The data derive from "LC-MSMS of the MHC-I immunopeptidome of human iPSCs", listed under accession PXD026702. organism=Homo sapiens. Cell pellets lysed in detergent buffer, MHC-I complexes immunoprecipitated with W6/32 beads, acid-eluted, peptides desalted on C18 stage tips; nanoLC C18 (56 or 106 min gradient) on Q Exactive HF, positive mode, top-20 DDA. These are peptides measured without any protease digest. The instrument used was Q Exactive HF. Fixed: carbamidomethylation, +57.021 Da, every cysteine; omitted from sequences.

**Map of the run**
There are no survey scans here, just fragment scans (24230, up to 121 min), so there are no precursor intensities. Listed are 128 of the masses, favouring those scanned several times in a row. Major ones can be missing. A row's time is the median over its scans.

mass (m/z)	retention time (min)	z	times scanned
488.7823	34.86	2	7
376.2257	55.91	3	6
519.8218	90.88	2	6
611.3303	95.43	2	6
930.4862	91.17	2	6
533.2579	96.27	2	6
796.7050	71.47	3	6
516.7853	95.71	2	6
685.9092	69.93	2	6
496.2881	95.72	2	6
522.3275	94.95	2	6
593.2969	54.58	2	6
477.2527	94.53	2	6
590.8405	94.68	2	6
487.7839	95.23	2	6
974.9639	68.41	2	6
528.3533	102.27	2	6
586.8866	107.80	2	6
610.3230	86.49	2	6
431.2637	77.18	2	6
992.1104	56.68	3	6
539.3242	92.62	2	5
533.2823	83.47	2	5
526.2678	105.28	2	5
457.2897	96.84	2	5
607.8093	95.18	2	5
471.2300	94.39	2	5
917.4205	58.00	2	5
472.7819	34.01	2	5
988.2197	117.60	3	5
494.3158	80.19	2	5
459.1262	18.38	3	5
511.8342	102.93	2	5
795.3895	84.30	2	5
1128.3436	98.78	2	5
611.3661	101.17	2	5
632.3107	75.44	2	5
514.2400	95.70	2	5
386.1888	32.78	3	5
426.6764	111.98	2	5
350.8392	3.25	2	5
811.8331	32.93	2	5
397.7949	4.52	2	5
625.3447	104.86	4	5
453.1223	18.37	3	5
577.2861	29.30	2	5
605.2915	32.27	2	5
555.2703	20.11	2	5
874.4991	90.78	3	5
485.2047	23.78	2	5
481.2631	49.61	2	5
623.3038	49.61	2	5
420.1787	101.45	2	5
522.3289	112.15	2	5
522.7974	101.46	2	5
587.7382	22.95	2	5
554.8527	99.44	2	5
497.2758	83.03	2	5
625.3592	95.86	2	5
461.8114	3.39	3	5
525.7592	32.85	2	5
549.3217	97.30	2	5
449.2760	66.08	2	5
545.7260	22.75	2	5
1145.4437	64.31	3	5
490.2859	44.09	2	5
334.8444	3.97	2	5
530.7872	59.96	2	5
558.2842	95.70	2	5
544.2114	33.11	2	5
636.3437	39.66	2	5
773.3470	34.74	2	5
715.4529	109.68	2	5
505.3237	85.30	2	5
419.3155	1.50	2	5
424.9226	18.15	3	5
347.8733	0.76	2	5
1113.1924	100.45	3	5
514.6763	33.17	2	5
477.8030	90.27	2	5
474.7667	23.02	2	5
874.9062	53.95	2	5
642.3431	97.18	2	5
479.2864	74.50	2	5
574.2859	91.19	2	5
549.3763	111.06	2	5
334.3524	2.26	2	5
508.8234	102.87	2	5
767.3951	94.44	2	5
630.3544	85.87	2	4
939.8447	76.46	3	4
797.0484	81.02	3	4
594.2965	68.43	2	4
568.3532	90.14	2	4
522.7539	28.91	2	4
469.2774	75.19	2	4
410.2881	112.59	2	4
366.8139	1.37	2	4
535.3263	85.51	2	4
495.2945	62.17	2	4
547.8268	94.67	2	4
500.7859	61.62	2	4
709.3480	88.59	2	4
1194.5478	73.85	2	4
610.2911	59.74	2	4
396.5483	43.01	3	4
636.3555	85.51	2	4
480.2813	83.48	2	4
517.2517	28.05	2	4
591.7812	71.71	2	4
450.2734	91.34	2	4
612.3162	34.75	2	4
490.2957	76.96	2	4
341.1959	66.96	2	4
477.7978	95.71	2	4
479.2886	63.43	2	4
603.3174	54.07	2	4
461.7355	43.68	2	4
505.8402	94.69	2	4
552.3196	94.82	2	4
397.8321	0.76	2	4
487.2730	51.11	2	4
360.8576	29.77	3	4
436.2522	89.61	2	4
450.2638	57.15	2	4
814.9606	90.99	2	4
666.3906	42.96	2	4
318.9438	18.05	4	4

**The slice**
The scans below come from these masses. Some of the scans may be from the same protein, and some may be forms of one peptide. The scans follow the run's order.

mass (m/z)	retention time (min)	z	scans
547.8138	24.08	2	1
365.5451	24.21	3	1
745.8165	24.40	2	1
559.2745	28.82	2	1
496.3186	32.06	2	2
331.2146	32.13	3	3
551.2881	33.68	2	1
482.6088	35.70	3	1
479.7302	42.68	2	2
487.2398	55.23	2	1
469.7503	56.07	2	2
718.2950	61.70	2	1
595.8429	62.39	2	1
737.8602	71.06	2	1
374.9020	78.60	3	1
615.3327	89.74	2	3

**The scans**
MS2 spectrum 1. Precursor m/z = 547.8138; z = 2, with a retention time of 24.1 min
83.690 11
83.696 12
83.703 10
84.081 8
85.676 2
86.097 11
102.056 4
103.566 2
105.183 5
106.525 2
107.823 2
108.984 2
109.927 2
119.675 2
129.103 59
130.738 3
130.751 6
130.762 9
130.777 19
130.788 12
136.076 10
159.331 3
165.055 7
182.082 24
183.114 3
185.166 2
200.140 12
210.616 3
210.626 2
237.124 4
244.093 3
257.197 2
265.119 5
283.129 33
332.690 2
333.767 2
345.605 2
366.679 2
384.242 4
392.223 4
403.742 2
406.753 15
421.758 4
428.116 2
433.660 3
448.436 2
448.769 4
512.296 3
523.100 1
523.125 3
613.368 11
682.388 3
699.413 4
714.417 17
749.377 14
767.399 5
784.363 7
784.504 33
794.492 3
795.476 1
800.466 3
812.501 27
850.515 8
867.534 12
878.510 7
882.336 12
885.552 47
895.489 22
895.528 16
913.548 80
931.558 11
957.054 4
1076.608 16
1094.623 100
Best candidate: AKKKENITY (99%)
Protein: LINE-1 type transposase domain-containing protein 1 (L1TD1, Q5T7N2)
Explained peaks: 84.081 is immonium K-NH3, 86.097 is immonium L/I, 102.056 is immonium E, 136.076 is immonium Y, 182.082 is y1, 183.114 is b2-NH3, 200.140 is b2, 265.119 is y2-H2O, 283.129 is y2, 406.753 is b7²⁺, 448.769 is b8-NH3²⁺, 512.296 is y8²⁺, 682.388 is b6-NH3, 699.413 is b6, 749.377 is y6-H2O, 767.399 is y6, 784.504 is a7, 794.492 is b7-H2O, 795.476 is b7-NH3, 812.501 is b7, 885.552 is a8, 895.489 is y7, 913.548 is b8, 1094.623 is p

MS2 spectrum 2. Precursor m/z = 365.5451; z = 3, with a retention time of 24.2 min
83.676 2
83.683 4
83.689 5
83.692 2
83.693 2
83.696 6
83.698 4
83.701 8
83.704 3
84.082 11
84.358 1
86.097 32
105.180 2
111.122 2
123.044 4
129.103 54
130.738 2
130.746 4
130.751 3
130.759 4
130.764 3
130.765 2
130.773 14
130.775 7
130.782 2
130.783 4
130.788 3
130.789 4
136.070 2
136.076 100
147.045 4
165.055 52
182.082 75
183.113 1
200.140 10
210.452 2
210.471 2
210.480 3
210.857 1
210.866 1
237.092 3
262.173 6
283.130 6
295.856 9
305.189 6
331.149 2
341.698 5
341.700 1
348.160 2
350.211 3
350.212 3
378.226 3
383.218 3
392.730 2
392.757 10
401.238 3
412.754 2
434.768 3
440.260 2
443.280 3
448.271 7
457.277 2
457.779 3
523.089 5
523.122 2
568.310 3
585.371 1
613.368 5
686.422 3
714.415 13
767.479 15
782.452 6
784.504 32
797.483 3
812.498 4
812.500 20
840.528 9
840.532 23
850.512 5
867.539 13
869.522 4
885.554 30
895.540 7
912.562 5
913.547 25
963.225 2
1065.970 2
Same neutral mass as scan 1, at another charge and at about the same time. Shared peaks include scan 1's b2, b7, b8, y1 and y2.
Best candidate: AKKKENITY (98%)
Protein: LINE-1 type transposase domain-containing protein 1 (L1TD1, Q5T7N2)
Explained peaks: 84.082 is immonium K-NH3, 86.097 is immonium L/I, 136.076 is immonium Y, 182.082 is y1, 183.113 is b2-NH3, 200.140 is b2, 283.130 is y2, 341.698 is b6-NH3²⁺, 350.211 is b6²⁺, 448.271 is b8-H2O²⁺, 457.277 is b8²⁺, 585.371 is b5, 784.504 is a7, 812.498 is b7, 885.554 is a8, 895.540 is b8-H2O, 913.547 is b8

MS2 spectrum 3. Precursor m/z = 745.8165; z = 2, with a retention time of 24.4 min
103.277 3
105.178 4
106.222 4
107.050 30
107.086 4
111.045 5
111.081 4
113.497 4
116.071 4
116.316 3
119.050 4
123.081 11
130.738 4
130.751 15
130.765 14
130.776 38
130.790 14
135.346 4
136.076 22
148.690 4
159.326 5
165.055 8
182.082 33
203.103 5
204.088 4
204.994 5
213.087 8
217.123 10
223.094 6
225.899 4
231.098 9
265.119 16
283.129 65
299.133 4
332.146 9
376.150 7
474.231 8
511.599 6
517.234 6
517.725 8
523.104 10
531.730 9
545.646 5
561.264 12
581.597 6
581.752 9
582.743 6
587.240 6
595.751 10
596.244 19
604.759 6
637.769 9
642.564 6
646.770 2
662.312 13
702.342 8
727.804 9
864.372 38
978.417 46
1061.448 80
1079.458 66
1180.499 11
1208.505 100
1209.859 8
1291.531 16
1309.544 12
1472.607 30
Best candidate: RSETSTSDNTETY (99%)
Protein: E3 ubiquitin-protein ligase RNF138 (RNF138, Q8WVD3)
Explained peaks: 136.076 is immonium Y, 182.082 is y1, 203.103 is int ET-CO, 213.087 is int ET-H2O, 231.098 is int ET, 265.119 is y2-H2O, 283.129 is y2, 332.146 is int TET, 474.231 is b4, 561.264 is b5, 595.751 is b11-H2O²⁺, 596.244 is b11-NH3²⁺, 604.759 is b11²⁺, 646.770 is b12-NH3²⁺, 662.312 is b6, 864.372 is b8, 978.417 is b9, 1061.448 is b10-H2O, 1079.458 is b10, 1208.505 is b11, 1309.544 is b12

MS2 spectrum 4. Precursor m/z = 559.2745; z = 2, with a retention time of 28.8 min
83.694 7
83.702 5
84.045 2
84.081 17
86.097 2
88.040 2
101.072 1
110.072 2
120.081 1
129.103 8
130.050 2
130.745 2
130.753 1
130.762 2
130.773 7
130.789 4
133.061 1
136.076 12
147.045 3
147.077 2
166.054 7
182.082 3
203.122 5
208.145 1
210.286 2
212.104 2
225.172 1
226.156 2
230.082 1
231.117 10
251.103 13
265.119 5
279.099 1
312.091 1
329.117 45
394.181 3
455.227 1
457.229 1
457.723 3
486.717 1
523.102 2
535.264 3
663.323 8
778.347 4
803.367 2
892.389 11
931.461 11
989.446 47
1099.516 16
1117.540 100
Best candidate: KPNDQSSRW (99%)
Protein: Muskelin (MKLN1, Q9UL63)
Explained peaks: 84.045 is immonium Q-NH3, 84.081 is immonium K-NH3, 88.040 is immonium D, 101.072 is immonium Q, 208.145 is b2-H2O, 226.156 is b2, 455.227 is b4, 457.229 is b8²⁺, 486.717 is y8-NH3²⁺, 535.264 is y4, 663.323 is y5, 778.347 is y6, 892.389 is y7, 989.446 is y8, 1117.540 is p

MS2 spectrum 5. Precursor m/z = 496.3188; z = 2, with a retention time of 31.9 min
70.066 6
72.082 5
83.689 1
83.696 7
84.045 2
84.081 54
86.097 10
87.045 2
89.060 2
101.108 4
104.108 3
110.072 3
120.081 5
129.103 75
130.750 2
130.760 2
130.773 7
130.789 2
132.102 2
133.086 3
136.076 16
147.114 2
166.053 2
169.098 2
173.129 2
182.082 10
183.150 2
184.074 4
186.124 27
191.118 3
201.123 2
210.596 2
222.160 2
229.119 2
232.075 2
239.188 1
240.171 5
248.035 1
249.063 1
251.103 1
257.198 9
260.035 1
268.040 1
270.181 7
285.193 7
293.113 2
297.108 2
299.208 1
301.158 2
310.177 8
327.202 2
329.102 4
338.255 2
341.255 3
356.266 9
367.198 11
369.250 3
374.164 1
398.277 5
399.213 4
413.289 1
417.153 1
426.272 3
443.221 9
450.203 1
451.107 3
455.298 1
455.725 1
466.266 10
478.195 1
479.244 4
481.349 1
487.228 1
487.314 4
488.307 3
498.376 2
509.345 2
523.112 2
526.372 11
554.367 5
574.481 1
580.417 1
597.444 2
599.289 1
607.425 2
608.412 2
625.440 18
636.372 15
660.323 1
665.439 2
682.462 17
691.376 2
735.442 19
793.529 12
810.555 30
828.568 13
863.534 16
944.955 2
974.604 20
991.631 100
Best candidate: KKVGIVGKY (99%)
Protein: Large ribosomal subunit protein eL43 (RPL37A, P61513)
Explained peaks: 72.082 is immonium V, 84.081 is immonium K-NH3, 86.097 is immonium L/I, 101.108 is a1, 136.076 is immonium Y, 182.082 is y1, 239.188 is b2-H2O, 240.171 is b2-NH3, 257.198 is b2, 270.181 is int VGI, 285.193 is int KVG, 310.177 is y2, 327.202 is int GIVG, 338.255 is b3-H2O, 356.266 is b3, 367.198 is y3, 369.250 is int VGIV, 398.277 is int KVGI, 413.289 is b4, 466.266 is y4, 487.314 is p-H2O²⁺, 498.376 is a5, 509.345 is b5-NH3, 526.372 is b5, 597.444 is a6, 607.425 is b6-H2O, 608.412 is b6-NH3, 625.440 is b6, 636.372 is y6, 665.439 is b7-NH3, 682.462 is b7, 735.442 is y7, 793.529 is b8-NH3, 810.555 is b8, 863.534 is y8, 991.631 is p

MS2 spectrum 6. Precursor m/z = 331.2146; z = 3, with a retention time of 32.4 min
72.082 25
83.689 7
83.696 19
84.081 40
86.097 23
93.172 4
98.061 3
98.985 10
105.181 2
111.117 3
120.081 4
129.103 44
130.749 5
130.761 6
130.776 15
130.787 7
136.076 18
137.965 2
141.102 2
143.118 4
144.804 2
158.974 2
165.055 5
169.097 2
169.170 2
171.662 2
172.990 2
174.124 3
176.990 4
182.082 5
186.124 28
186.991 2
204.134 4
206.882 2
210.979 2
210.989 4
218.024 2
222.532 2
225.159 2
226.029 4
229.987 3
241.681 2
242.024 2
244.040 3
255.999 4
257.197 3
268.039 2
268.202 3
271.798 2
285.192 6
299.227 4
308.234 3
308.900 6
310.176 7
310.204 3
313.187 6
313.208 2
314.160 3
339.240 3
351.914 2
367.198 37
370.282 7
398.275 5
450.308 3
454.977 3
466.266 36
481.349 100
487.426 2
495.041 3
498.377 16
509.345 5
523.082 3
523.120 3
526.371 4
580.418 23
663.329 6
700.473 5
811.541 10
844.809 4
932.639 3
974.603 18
The same neutral mass as scan 5, at another charge. Shared peaks include scan 5's b2, b5, y1, y2, y3 and y4.
Best candidate: KKVGIVGKY (99%)
Protein: Large ribosomal subunit protein eL43 (RPL37A, P61513)
Explained peaks: 72.082 is immonium V, 84.081 is immonium K-NH3, 86.097 is immonium L/I, 129.103 is b2²⁺, 136.076 is immonium Y, 182.082 is y1, 257.197 is b2, 285.192 is int KVG, 310.176 is y2, 339.240 is b3-NH3, 367.198 is y3, 398.275 is int KVGI, 466.266 is y4, 498.377 is a5, 509.345 is b5-NH3, 526.371 is b5

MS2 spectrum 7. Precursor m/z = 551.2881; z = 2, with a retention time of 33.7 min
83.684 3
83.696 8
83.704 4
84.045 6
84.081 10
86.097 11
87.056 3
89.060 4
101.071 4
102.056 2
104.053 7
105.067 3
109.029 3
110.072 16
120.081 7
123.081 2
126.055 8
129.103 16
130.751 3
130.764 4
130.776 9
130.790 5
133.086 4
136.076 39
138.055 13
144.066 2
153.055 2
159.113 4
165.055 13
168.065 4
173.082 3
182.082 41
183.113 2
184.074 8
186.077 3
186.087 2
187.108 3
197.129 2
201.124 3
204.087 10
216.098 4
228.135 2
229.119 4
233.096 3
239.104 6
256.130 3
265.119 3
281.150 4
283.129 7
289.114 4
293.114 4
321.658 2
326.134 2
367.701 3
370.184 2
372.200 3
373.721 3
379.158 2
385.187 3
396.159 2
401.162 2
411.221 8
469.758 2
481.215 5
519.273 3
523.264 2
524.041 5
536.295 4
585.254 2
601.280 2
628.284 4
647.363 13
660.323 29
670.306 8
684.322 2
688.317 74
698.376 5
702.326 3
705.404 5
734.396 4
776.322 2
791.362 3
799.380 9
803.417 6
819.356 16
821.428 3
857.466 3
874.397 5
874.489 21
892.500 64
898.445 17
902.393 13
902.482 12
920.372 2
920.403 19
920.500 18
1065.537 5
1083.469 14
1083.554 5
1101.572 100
Best candidate: SQRFKSSVY (99%)
Protein: Sorting nexin-8 (SNX8, Q9Y5X2)
Explained peaks: 84.045 is immonium Q-NH3, 84.081 is immonium K-NH3, 101.071 is immonium Q, 120.081 is immonium F, 136.076 is immonium Y, 182.082 is y1, 216.098 is b2, 281.150 is y2, 367.701 is b6²⁺, 372.200 is b3, 411.221 is b7²⁺, 519.273 is b4, 647.363 is b5, 734.396 is b6, 803.417 is b7-H2O, 821.428 is b7, 892.500 is a8, 902.482 is b8-H2O, 920.500 is b8, 1101.572 is p

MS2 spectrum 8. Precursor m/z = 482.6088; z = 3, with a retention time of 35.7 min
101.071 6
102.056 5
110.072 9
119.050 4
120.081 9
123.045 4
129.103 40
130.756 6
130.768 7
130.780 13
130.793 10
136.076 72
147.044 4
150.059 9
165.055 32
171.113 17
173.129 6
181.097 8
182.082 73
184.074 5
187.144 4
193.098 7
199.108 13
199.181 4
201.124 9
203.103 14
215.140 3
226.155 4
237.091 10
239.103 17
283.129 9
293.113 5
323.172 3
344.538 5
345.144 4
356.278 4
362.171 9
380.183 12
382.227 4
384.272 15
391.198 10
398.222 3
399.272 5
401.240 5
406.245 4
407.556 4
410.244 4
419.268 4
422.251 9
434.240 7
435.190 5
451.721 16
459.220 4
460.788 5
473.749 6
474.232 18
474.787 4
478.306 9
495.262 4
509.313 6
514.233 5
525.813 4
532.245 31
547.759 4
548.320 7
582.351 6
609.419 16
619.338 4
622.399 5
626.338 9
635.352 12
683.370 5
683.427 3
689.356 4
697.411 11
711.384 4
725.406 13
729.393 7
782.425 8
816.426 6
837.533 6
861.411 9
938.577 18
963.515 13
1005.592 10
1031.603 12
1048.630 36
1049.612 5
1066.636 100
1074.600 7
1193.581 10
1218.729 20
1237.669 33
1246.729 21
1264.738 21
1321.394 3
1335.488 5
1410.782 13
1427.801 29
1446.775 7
Best candidate: RKVPKDLTQPTY (99%)
Protein: Endoplasmic reticulum-Golgi intermediate compartment protein 1 (ERGIC1, Q969X5)
Explained peaks: 101.071 is immonium Q, 136.076 is immonium Y, 182.082 is y1, 283.129 is y2, 356.278 is a3, 362.171 is y3-H2O, 380.183 is y3, 384.272 is b3, 419.268 is b7²⁺, 460.788 is b8-H2O²⁺, 582.351 is b10²⁺, 609.419 is b5, 683.370 is int PKDLTQ, 837.533 is b7, 938.577 is b8, 1048.630 is b9-H2O, 1049.612 is b9-NH3, 1066.636 is b9, 1246.729 is b11-H2O, 1264.738 is b11

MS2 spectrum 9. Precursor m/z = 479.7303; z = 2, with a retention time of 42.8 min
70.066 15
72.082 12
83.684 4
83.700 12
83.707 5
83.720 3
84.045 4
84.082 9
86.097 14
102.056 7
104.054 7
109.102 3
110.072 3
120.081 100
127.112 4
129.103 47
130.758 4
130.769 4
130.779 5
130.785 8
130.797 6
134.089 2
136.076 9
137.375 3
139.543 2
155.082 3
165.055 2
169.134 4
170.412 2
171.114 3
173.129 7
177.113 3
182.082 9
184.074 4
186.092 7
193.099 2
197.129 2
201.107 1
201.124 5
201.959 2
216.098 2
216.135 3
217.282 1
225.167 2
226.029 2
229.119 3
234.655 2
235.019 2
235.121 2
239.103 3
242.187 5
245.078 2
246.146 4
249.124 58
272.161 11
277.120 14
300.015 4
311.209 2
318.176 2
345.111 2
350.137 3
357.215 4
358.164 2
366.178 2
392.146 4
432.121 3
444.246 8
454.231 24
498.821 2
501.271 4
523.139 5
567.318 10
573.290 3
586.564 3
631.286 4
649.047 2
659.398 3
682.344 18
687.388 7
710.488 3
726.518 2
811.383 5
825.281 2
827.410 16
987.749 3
Best candidate: FEDIKSGY (95%)
Protein: Protein SET (SET, Q01105) (or a close relative)
Explained peaks: 84.045 is immonium E-H2O, 84.082 is immonium K-NH3, 86.097 is immonium L/I, 102.056 is immonium E, 120.081 is immonium F, 136.076 is immonium Y, 182.082 is y1, 201.124 is int DI-CO, 216.135 is int KS, 229.119 is int DI, 239.103 is y2, 242.187 is int IK, 245.078 is int ED, 249.124 is a2, 277.120 is b2, 357.215 is int DIK, 358.164 is int EDI, 392.146 is b3, 444.246 is int DIKS, 454.231 is y4, 567.318 is y5, 682.344 is y6, 811.383 is y7

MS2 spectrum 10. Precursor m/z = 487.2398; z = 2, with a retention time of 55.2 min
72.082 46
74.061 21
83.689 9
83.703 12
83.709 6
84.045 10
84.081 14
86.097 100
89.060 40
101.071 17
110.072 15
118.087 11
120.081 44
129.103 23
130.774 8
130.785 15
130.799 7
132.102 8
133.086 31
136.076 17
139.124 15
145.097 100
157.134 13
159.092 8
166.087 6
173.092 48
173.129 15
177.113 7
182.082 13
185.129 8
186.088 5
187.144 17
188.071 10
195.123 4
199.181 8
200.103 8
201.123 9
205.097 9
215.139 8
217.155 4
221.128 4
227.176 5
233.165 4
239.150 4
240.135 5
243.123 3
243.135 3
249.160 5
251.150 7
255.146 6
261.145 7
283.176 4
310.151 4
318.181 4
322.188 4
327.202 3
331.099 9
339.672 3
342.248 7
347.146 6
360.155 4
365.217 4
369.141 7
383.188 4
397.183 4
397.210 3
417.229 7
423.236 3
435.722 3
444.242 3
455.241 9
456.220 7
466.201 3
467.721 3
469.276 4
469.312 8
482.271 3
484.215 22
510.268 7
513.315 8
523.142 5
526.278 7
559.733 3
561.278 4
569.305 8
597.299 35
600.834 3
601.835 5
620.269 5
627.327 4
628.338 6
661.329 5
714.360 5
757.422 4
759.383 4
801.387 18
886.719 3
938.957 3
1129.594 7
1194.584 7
Best candidate: TASSTAHLW (99%)
Protein: Intermembrane lipid transfer protein VPS13A (VPS13A, Q96RL7)
Explained peaks: 74.061 is a1, 86.097 is immonium L/I, 110.072 is immonium H, 145.097 is a2, 159.092 is immonium W, 173.092 is b2, 205.097 is y1, 310.151 is int TAH, 318.181 is y2, 322.188 is int AHL, 397.183 is int STAH, 423.236 is int TAHL, 455.241 is y3, 526.278 is y4, 627.327 is y5, 714.360 is y6, 801.387 is y7

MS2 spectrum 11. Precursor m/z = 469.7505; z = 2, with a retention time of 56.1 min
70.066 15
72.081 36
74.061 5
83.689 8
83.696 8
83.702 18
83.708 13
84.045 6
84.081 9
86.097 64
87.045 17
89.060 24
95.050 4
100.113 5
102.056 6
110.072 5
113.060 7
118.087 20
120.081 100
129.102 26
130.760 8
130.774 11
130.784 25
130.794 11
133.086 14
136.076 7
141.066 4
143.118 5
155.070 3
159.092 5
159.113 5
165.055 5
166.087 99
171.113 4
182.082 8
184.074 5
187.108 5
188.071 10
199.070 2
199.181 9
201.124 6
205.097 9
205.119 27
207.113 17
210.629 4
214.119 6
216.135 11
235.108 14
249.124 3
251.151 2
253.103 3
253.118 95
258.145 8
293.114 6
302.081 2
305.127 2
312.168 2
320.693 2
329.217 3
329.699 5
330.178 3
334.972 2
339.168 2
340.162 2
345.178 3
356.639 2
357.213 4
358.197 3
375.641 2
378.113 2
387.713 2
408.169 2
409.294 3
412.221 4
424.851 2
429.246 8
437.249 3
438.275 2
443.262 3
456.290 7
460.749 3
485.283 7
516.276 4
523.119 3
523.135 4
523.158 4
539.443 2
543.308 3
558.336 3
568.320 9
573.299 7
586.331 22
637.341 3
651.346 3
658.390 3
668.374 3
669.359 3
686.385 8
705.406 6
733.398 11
Best candidate: SKNVSGISF (98%)
Protein: E3 SUMO-protein ligase RanBP2 (RANBP2, P49792)
Explained peaks: 72.081 is immonium V, 84.081 is immonium K-NH3, 86.097 is immonium L/I, 120.081 is immonium F, 143.118 is int GI-CO, 159.113 is int VS-CO, 166.087 is y1, 171.113 is int GI, 187.108 is int VS, 201.124 is int IS, 214.119 is int NV, 216.135 is b2, 235.108 is y2-H2O, 253.118 is y2, 258.145 is int SGI, 312.168 is b3-H2O, 330.178 is b3, 345.178 is int SGIS, 357.213 is int VSGI, 412.221 is b4-NH3, 429.246 is b4, 460.749 is p-H2O²⁺, 516.276 is b5, 573.299 is b6, 658.390 is a7, 668.374 is b7-H2O, 669.359 is b7-NH3, 686.385 is b7

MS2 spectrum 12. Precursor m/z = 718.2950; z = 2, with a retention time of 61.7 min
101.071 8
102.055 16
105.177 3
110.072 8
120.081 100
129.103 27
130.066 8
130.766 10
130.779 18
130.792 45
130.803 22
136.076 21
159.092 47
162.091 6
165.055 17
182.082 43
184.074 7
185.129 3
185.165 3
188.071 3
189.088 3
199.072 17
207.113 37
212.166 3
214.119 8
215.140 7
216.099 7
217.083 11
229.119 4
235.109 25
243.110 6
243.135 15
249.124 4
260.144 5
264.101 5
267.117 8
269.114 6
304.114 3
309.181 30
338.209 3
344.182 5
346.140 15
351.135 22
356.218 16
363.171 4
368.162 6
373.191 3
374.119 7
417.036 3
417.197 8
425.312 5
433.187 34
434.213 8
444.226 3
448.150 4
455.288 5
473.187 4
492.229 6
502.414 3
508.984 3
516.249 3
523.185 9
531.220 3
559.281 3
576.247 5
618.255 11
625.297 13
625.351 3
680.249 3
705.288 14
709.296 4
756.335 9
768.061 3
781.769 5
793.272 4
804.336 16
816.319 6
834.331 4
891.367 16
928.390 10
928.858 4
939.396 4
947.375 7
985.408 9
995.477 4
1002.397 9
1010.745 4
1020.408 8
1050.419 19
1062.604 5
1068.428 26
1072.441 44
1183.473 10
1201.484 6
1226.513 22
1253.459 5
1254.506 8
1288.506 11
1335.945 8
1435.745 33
Best candidate: FSESGGDMKEWY (99%)
Protein: DNA ligase 3 (LIG3, P49916)
Explained peaks: 102.055 is immonium E, 120.081 is immonium F, 136.076 is immonium Y, 159.092 is immonium W, 182.082 is y1, 189.088 is int SE-CO, 199.072 is int SE-H2O, 207.113 is a2, 217.083 is int SE, 235.109 is b2, 260.144 is int MK, 304.114 is int SES, 346.140 is b3-H2O, 368.162 is y2, 444.226 is int KEW, 625.297 is y4, 680.249 is b7, 709.296 is p-H2O²⁺, 756.335 is y5, 793.272 is b8-H2O, 928.390 is y7, 939.396 is b9, 985.408 is y8, 1050.419 is b10-H2O, 1068.428 is b10, 1072.441 is y9, 1183.473 is y10-H2O, 1201.484 is y10, 1226.513 is a11, 1254.506 is b11, 1288.506 is y11

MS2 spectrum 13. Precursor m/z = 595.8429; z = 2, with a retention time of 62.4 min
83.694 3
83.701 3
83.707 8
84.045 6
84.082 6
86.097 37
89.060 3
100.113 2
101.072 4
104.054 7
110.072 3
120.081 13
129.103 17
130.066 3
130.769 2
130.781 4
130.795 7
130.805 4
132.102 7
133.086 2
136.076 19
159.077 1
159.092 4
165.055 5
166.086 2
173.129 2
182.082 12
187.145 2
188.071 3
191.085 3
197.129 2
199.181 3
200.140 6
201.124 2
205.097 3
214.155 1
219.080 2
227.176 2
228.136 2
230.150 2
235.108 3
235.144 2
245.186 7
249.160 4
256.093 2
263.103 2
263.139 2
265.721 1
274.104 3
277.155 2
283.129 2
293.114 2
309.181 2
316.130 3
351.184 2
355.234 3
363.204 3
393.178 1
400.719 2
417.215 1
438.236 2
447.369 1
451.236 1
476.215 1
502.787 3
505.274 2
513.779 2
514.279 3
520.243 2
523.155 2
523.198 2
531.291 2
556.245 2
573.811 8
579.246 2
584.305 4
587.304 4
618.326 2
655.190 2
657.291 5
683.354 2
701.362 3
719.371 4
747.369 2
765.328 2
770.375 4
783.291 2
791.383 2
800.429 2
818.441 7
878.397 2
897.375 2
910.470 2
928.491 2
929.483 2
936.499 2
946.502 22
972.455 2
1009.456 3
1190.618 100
Best candidate: AKYPASTVQIL (99%)
Protein: Nucleolar protein 56 (NOP56, O00567)
Explained peaks: 84.045 is immonium Q-NH3, 84.082 is immonium K-NH3, 86.097 is immonium L/I, 101.072 is immonium Q, 132.102 is y1, 136.076 is immonium Y, 200.140 is b2, 227.176 is y2-H2O, 245.186 is y2, 351.184 is b7-H2O²⁺, 355.234 is y3-H2O, 363.204 is b3, 400.719 is b8-H2O²⁺, 531.291 is b5, 584.305 is int PASTVQ, 618.326 is b6, 701.362 is b7-H2O, 719.371 is b7, 800.429 is b8-H2O, 818.441 is b8, 928.491 is b9-H2O, 946.502 is b9

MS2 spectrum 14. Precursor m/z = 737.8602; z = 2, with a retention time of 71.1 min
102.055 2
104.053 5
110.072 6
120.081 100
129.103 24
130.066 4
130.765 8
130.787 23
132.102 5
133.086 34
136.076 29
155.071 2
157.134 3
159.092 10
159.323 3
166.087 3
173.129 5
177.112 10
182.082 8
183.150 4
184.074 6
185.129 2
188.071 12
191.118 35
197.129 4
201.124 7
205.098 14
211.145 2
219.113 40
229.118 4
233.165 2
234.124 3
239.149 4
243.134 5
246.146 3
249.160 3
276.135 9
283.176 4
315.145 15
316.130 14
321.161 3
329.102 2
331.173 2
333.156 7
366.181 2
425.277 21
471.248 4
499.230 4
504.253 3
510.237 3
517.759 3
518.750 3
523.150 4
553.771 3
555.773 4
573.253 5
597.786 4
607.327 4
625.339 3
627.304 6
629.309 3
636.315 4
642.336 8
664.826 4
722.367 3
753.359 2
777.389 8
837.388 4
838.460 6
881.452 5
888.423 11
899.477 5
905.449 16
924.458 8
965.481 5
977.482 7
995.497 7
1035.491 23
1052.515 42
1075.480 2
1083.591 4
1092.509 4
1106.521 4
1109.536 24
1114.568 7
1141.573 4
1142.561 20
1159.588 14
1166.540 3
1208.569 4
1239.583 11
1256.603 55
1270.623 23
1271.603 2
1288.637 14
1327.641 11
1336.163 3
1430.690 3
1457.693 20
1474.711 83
Best candidate: FAFGSKDKNFQW (99%)
Protein: E3 SUMO-protein ligase RanBP2 (RANBP2, P49792)
Explained peaks: 120.081 is immonium F, 159.092 is immonium W, 191.118 is a2, 205.098 is y1, 219.113 is b2, 276.135 is int FQ, 315.145 is y2-H2O, 316.130 is y2-NH3, 333.156 is y2, 366.181 is b3, 510.237 is b5, 517.759 is y8-H2O²⁺, 627.304 is b11-NH3²⁺, 722.367 is y5, 753.359 is b7, 837.388 is y6, 881.452 is b8, 965.481 is y7, 977.482 is b9-H2O, 995.497 is b9, 1035.491 is y8-NH3, 1052.515 is y8, 1092.509 is y9-NH3, 1109.536 is y9, 1114.568 is a10, 1142.561 is b10, 1239.583 is y10-NH3, 1256.603 is y10, 1270.623 is b11, 1327.641 is y11, 1474.711 is p

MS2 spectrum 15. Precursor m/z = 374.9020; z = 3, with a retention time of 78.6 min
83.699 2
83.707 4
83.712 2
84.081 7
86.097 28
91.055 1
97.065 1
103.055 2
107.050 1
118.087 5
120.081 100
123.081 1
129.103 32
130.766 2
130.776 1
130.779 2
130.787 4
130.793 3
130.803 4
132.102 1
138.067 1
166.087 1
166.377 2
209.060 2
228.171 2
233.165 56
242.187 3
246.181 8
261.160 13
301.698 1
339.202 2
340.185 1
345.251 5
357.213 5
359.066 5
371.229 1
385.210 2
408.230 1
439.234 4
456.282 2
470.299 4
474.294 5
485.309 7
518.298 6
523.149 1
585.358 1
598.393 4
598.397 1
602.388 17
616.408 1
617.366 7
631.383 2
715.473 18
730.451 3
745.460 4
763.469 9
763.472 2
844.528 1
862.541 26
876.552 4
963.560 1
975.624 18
Best candidate: FLFLKEVKV (99%)
Protein: LINE-1 type transposase domain-containing protein 1 (L1TD1, Q5T7N2)
Explained peaks: 84.081 is immonium K-NH3, 86.097 is immonium L/I, 118.087 is y1, 120.081 is immonium F, 228.171 is y2-H2O, 233.165 is a2, 242.187 is int LK, 246.181 is y2, 261.160 is b2, 301.698 is y5²⁺, 339.202 is int KEV-H2O, 345.251 is y3, 357.213 is int KEV, 371.229 is int LKE, 408.230 is b3, 456.282 is y4-H2O, 470.299 is int LKEV, 474.294 is y4, 485.309 is int KEVK, 518.298 is int FLKE, 585.358 is y5-NH3, 602.388 is y5, 715.473 is y6, 844.528 is y7-H2O, 862.541 is y7, 975.624 is y8

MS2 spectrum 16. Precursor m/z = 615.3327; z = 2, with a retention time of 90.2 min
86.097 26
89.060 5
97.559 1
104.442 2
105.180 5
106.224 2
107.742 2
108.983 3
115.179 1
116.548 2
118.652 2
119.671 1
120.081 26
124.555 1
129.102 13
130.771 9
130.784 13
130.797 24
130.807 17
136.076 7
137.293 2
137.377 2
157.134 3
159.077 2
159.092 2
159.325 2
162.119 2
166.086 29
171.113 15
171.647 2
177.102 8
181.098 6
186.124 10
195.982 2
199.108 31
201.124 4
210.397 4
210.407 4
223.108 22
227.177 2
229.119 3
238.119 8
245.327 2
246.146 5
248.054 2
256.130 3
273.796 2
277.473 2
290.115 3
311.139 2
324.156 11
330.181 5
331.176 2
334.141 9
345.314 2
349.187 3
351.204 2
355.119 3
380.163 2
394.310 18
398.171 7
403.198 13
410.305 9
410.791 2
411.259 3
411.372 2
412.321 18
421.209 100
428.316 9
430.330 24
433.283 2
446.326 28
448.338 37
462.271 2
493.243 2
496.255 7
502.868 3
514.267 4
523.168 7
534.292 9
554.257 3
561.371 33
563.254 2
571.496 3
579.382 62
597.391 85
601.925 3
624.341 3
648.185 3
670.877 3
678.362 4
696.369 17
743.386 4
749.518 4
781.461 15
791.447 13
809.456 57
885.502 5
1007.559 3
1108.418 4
Best candidate: GKYFSLIPTGF (99%)
Protein: Ethanolamine kinase 1 (ETNK1, Q9HBU6)
Explained peaks: 86.097 is immonium L/I, 120.081 is immonium F, 136.076 is immonium Y, 166.086 is y1, 186.124 is b2, 223.108 is y2, 238.119 is int PTG-H2O, 256.130 is int PTG, 324.156 is y3, 331.176 is b3-H2O, 349.187 is b3, 380.163 is int YFS-H2O, 398.171 is int YFS, 403.198 is y4-H2O, 411.259 is int SLIP, 421.209 is y4, 496.255 is b4, 534.292 is y5, 678.362 is b6-H2O, 696.369 is b6, 781.461 is a7, 791.447 is b7-H2O, 809.456 is b7, 1007.559 is b9

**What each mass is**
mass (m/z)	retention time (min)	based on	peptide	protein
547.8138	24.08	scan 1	AKKKENITY	L1TD1
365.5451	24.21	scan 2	AKKKENITY	L1TD1
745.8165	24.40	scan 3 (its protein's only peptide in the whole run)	RSETSTSDNTETY	RNF138 (rests on one peptide)
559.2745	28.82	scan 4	KPNDQSSRW	MKLN1
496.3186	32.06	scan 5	KKVGIVGKY	RPL37A
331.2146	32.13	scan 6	KKVGIVGKY	RPL37A
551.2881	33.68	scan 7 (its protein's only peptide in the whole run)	SQRFKSSVY	SNX8 (rests on one peptide)
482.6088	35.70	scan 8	RKVPKDLTQPTY	ERGIC1
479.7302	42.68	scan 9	FEDIKSGY	SET (or a close relative)
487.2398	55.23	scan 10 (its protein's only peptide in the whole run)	TASSTAHLW	VPS13A (rests on one peptide)
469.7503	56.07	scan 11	SKNVSGISF	RANBP2
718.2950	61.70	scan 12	FSESGGDMKEWY	LIG3
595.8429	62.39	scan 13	AKYPASTVQIL	NOP56
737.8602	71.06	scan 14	FAFGSKDKNFQW	RANBP2
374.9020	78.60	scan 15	FLFLKEVKV	L1TD1
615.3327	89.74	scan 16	GKYFSLIPTGF	ETNK1

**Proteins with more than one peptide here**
- Scans 1, 2 and 15: 2 peptides of LINE-1 type transposase domain-containing protein 1 (L1TD1, Q5T7N2). These scans cover residues 16-24 and 357-365 of its 865 residues.
- Scans 11 and 14: 2 peptides of E3 SUMO-protein ligase RanBP2 (RANBP2, P49792). These scans cover residues 1103-1111 and 2861-2872 of its 3224 residues.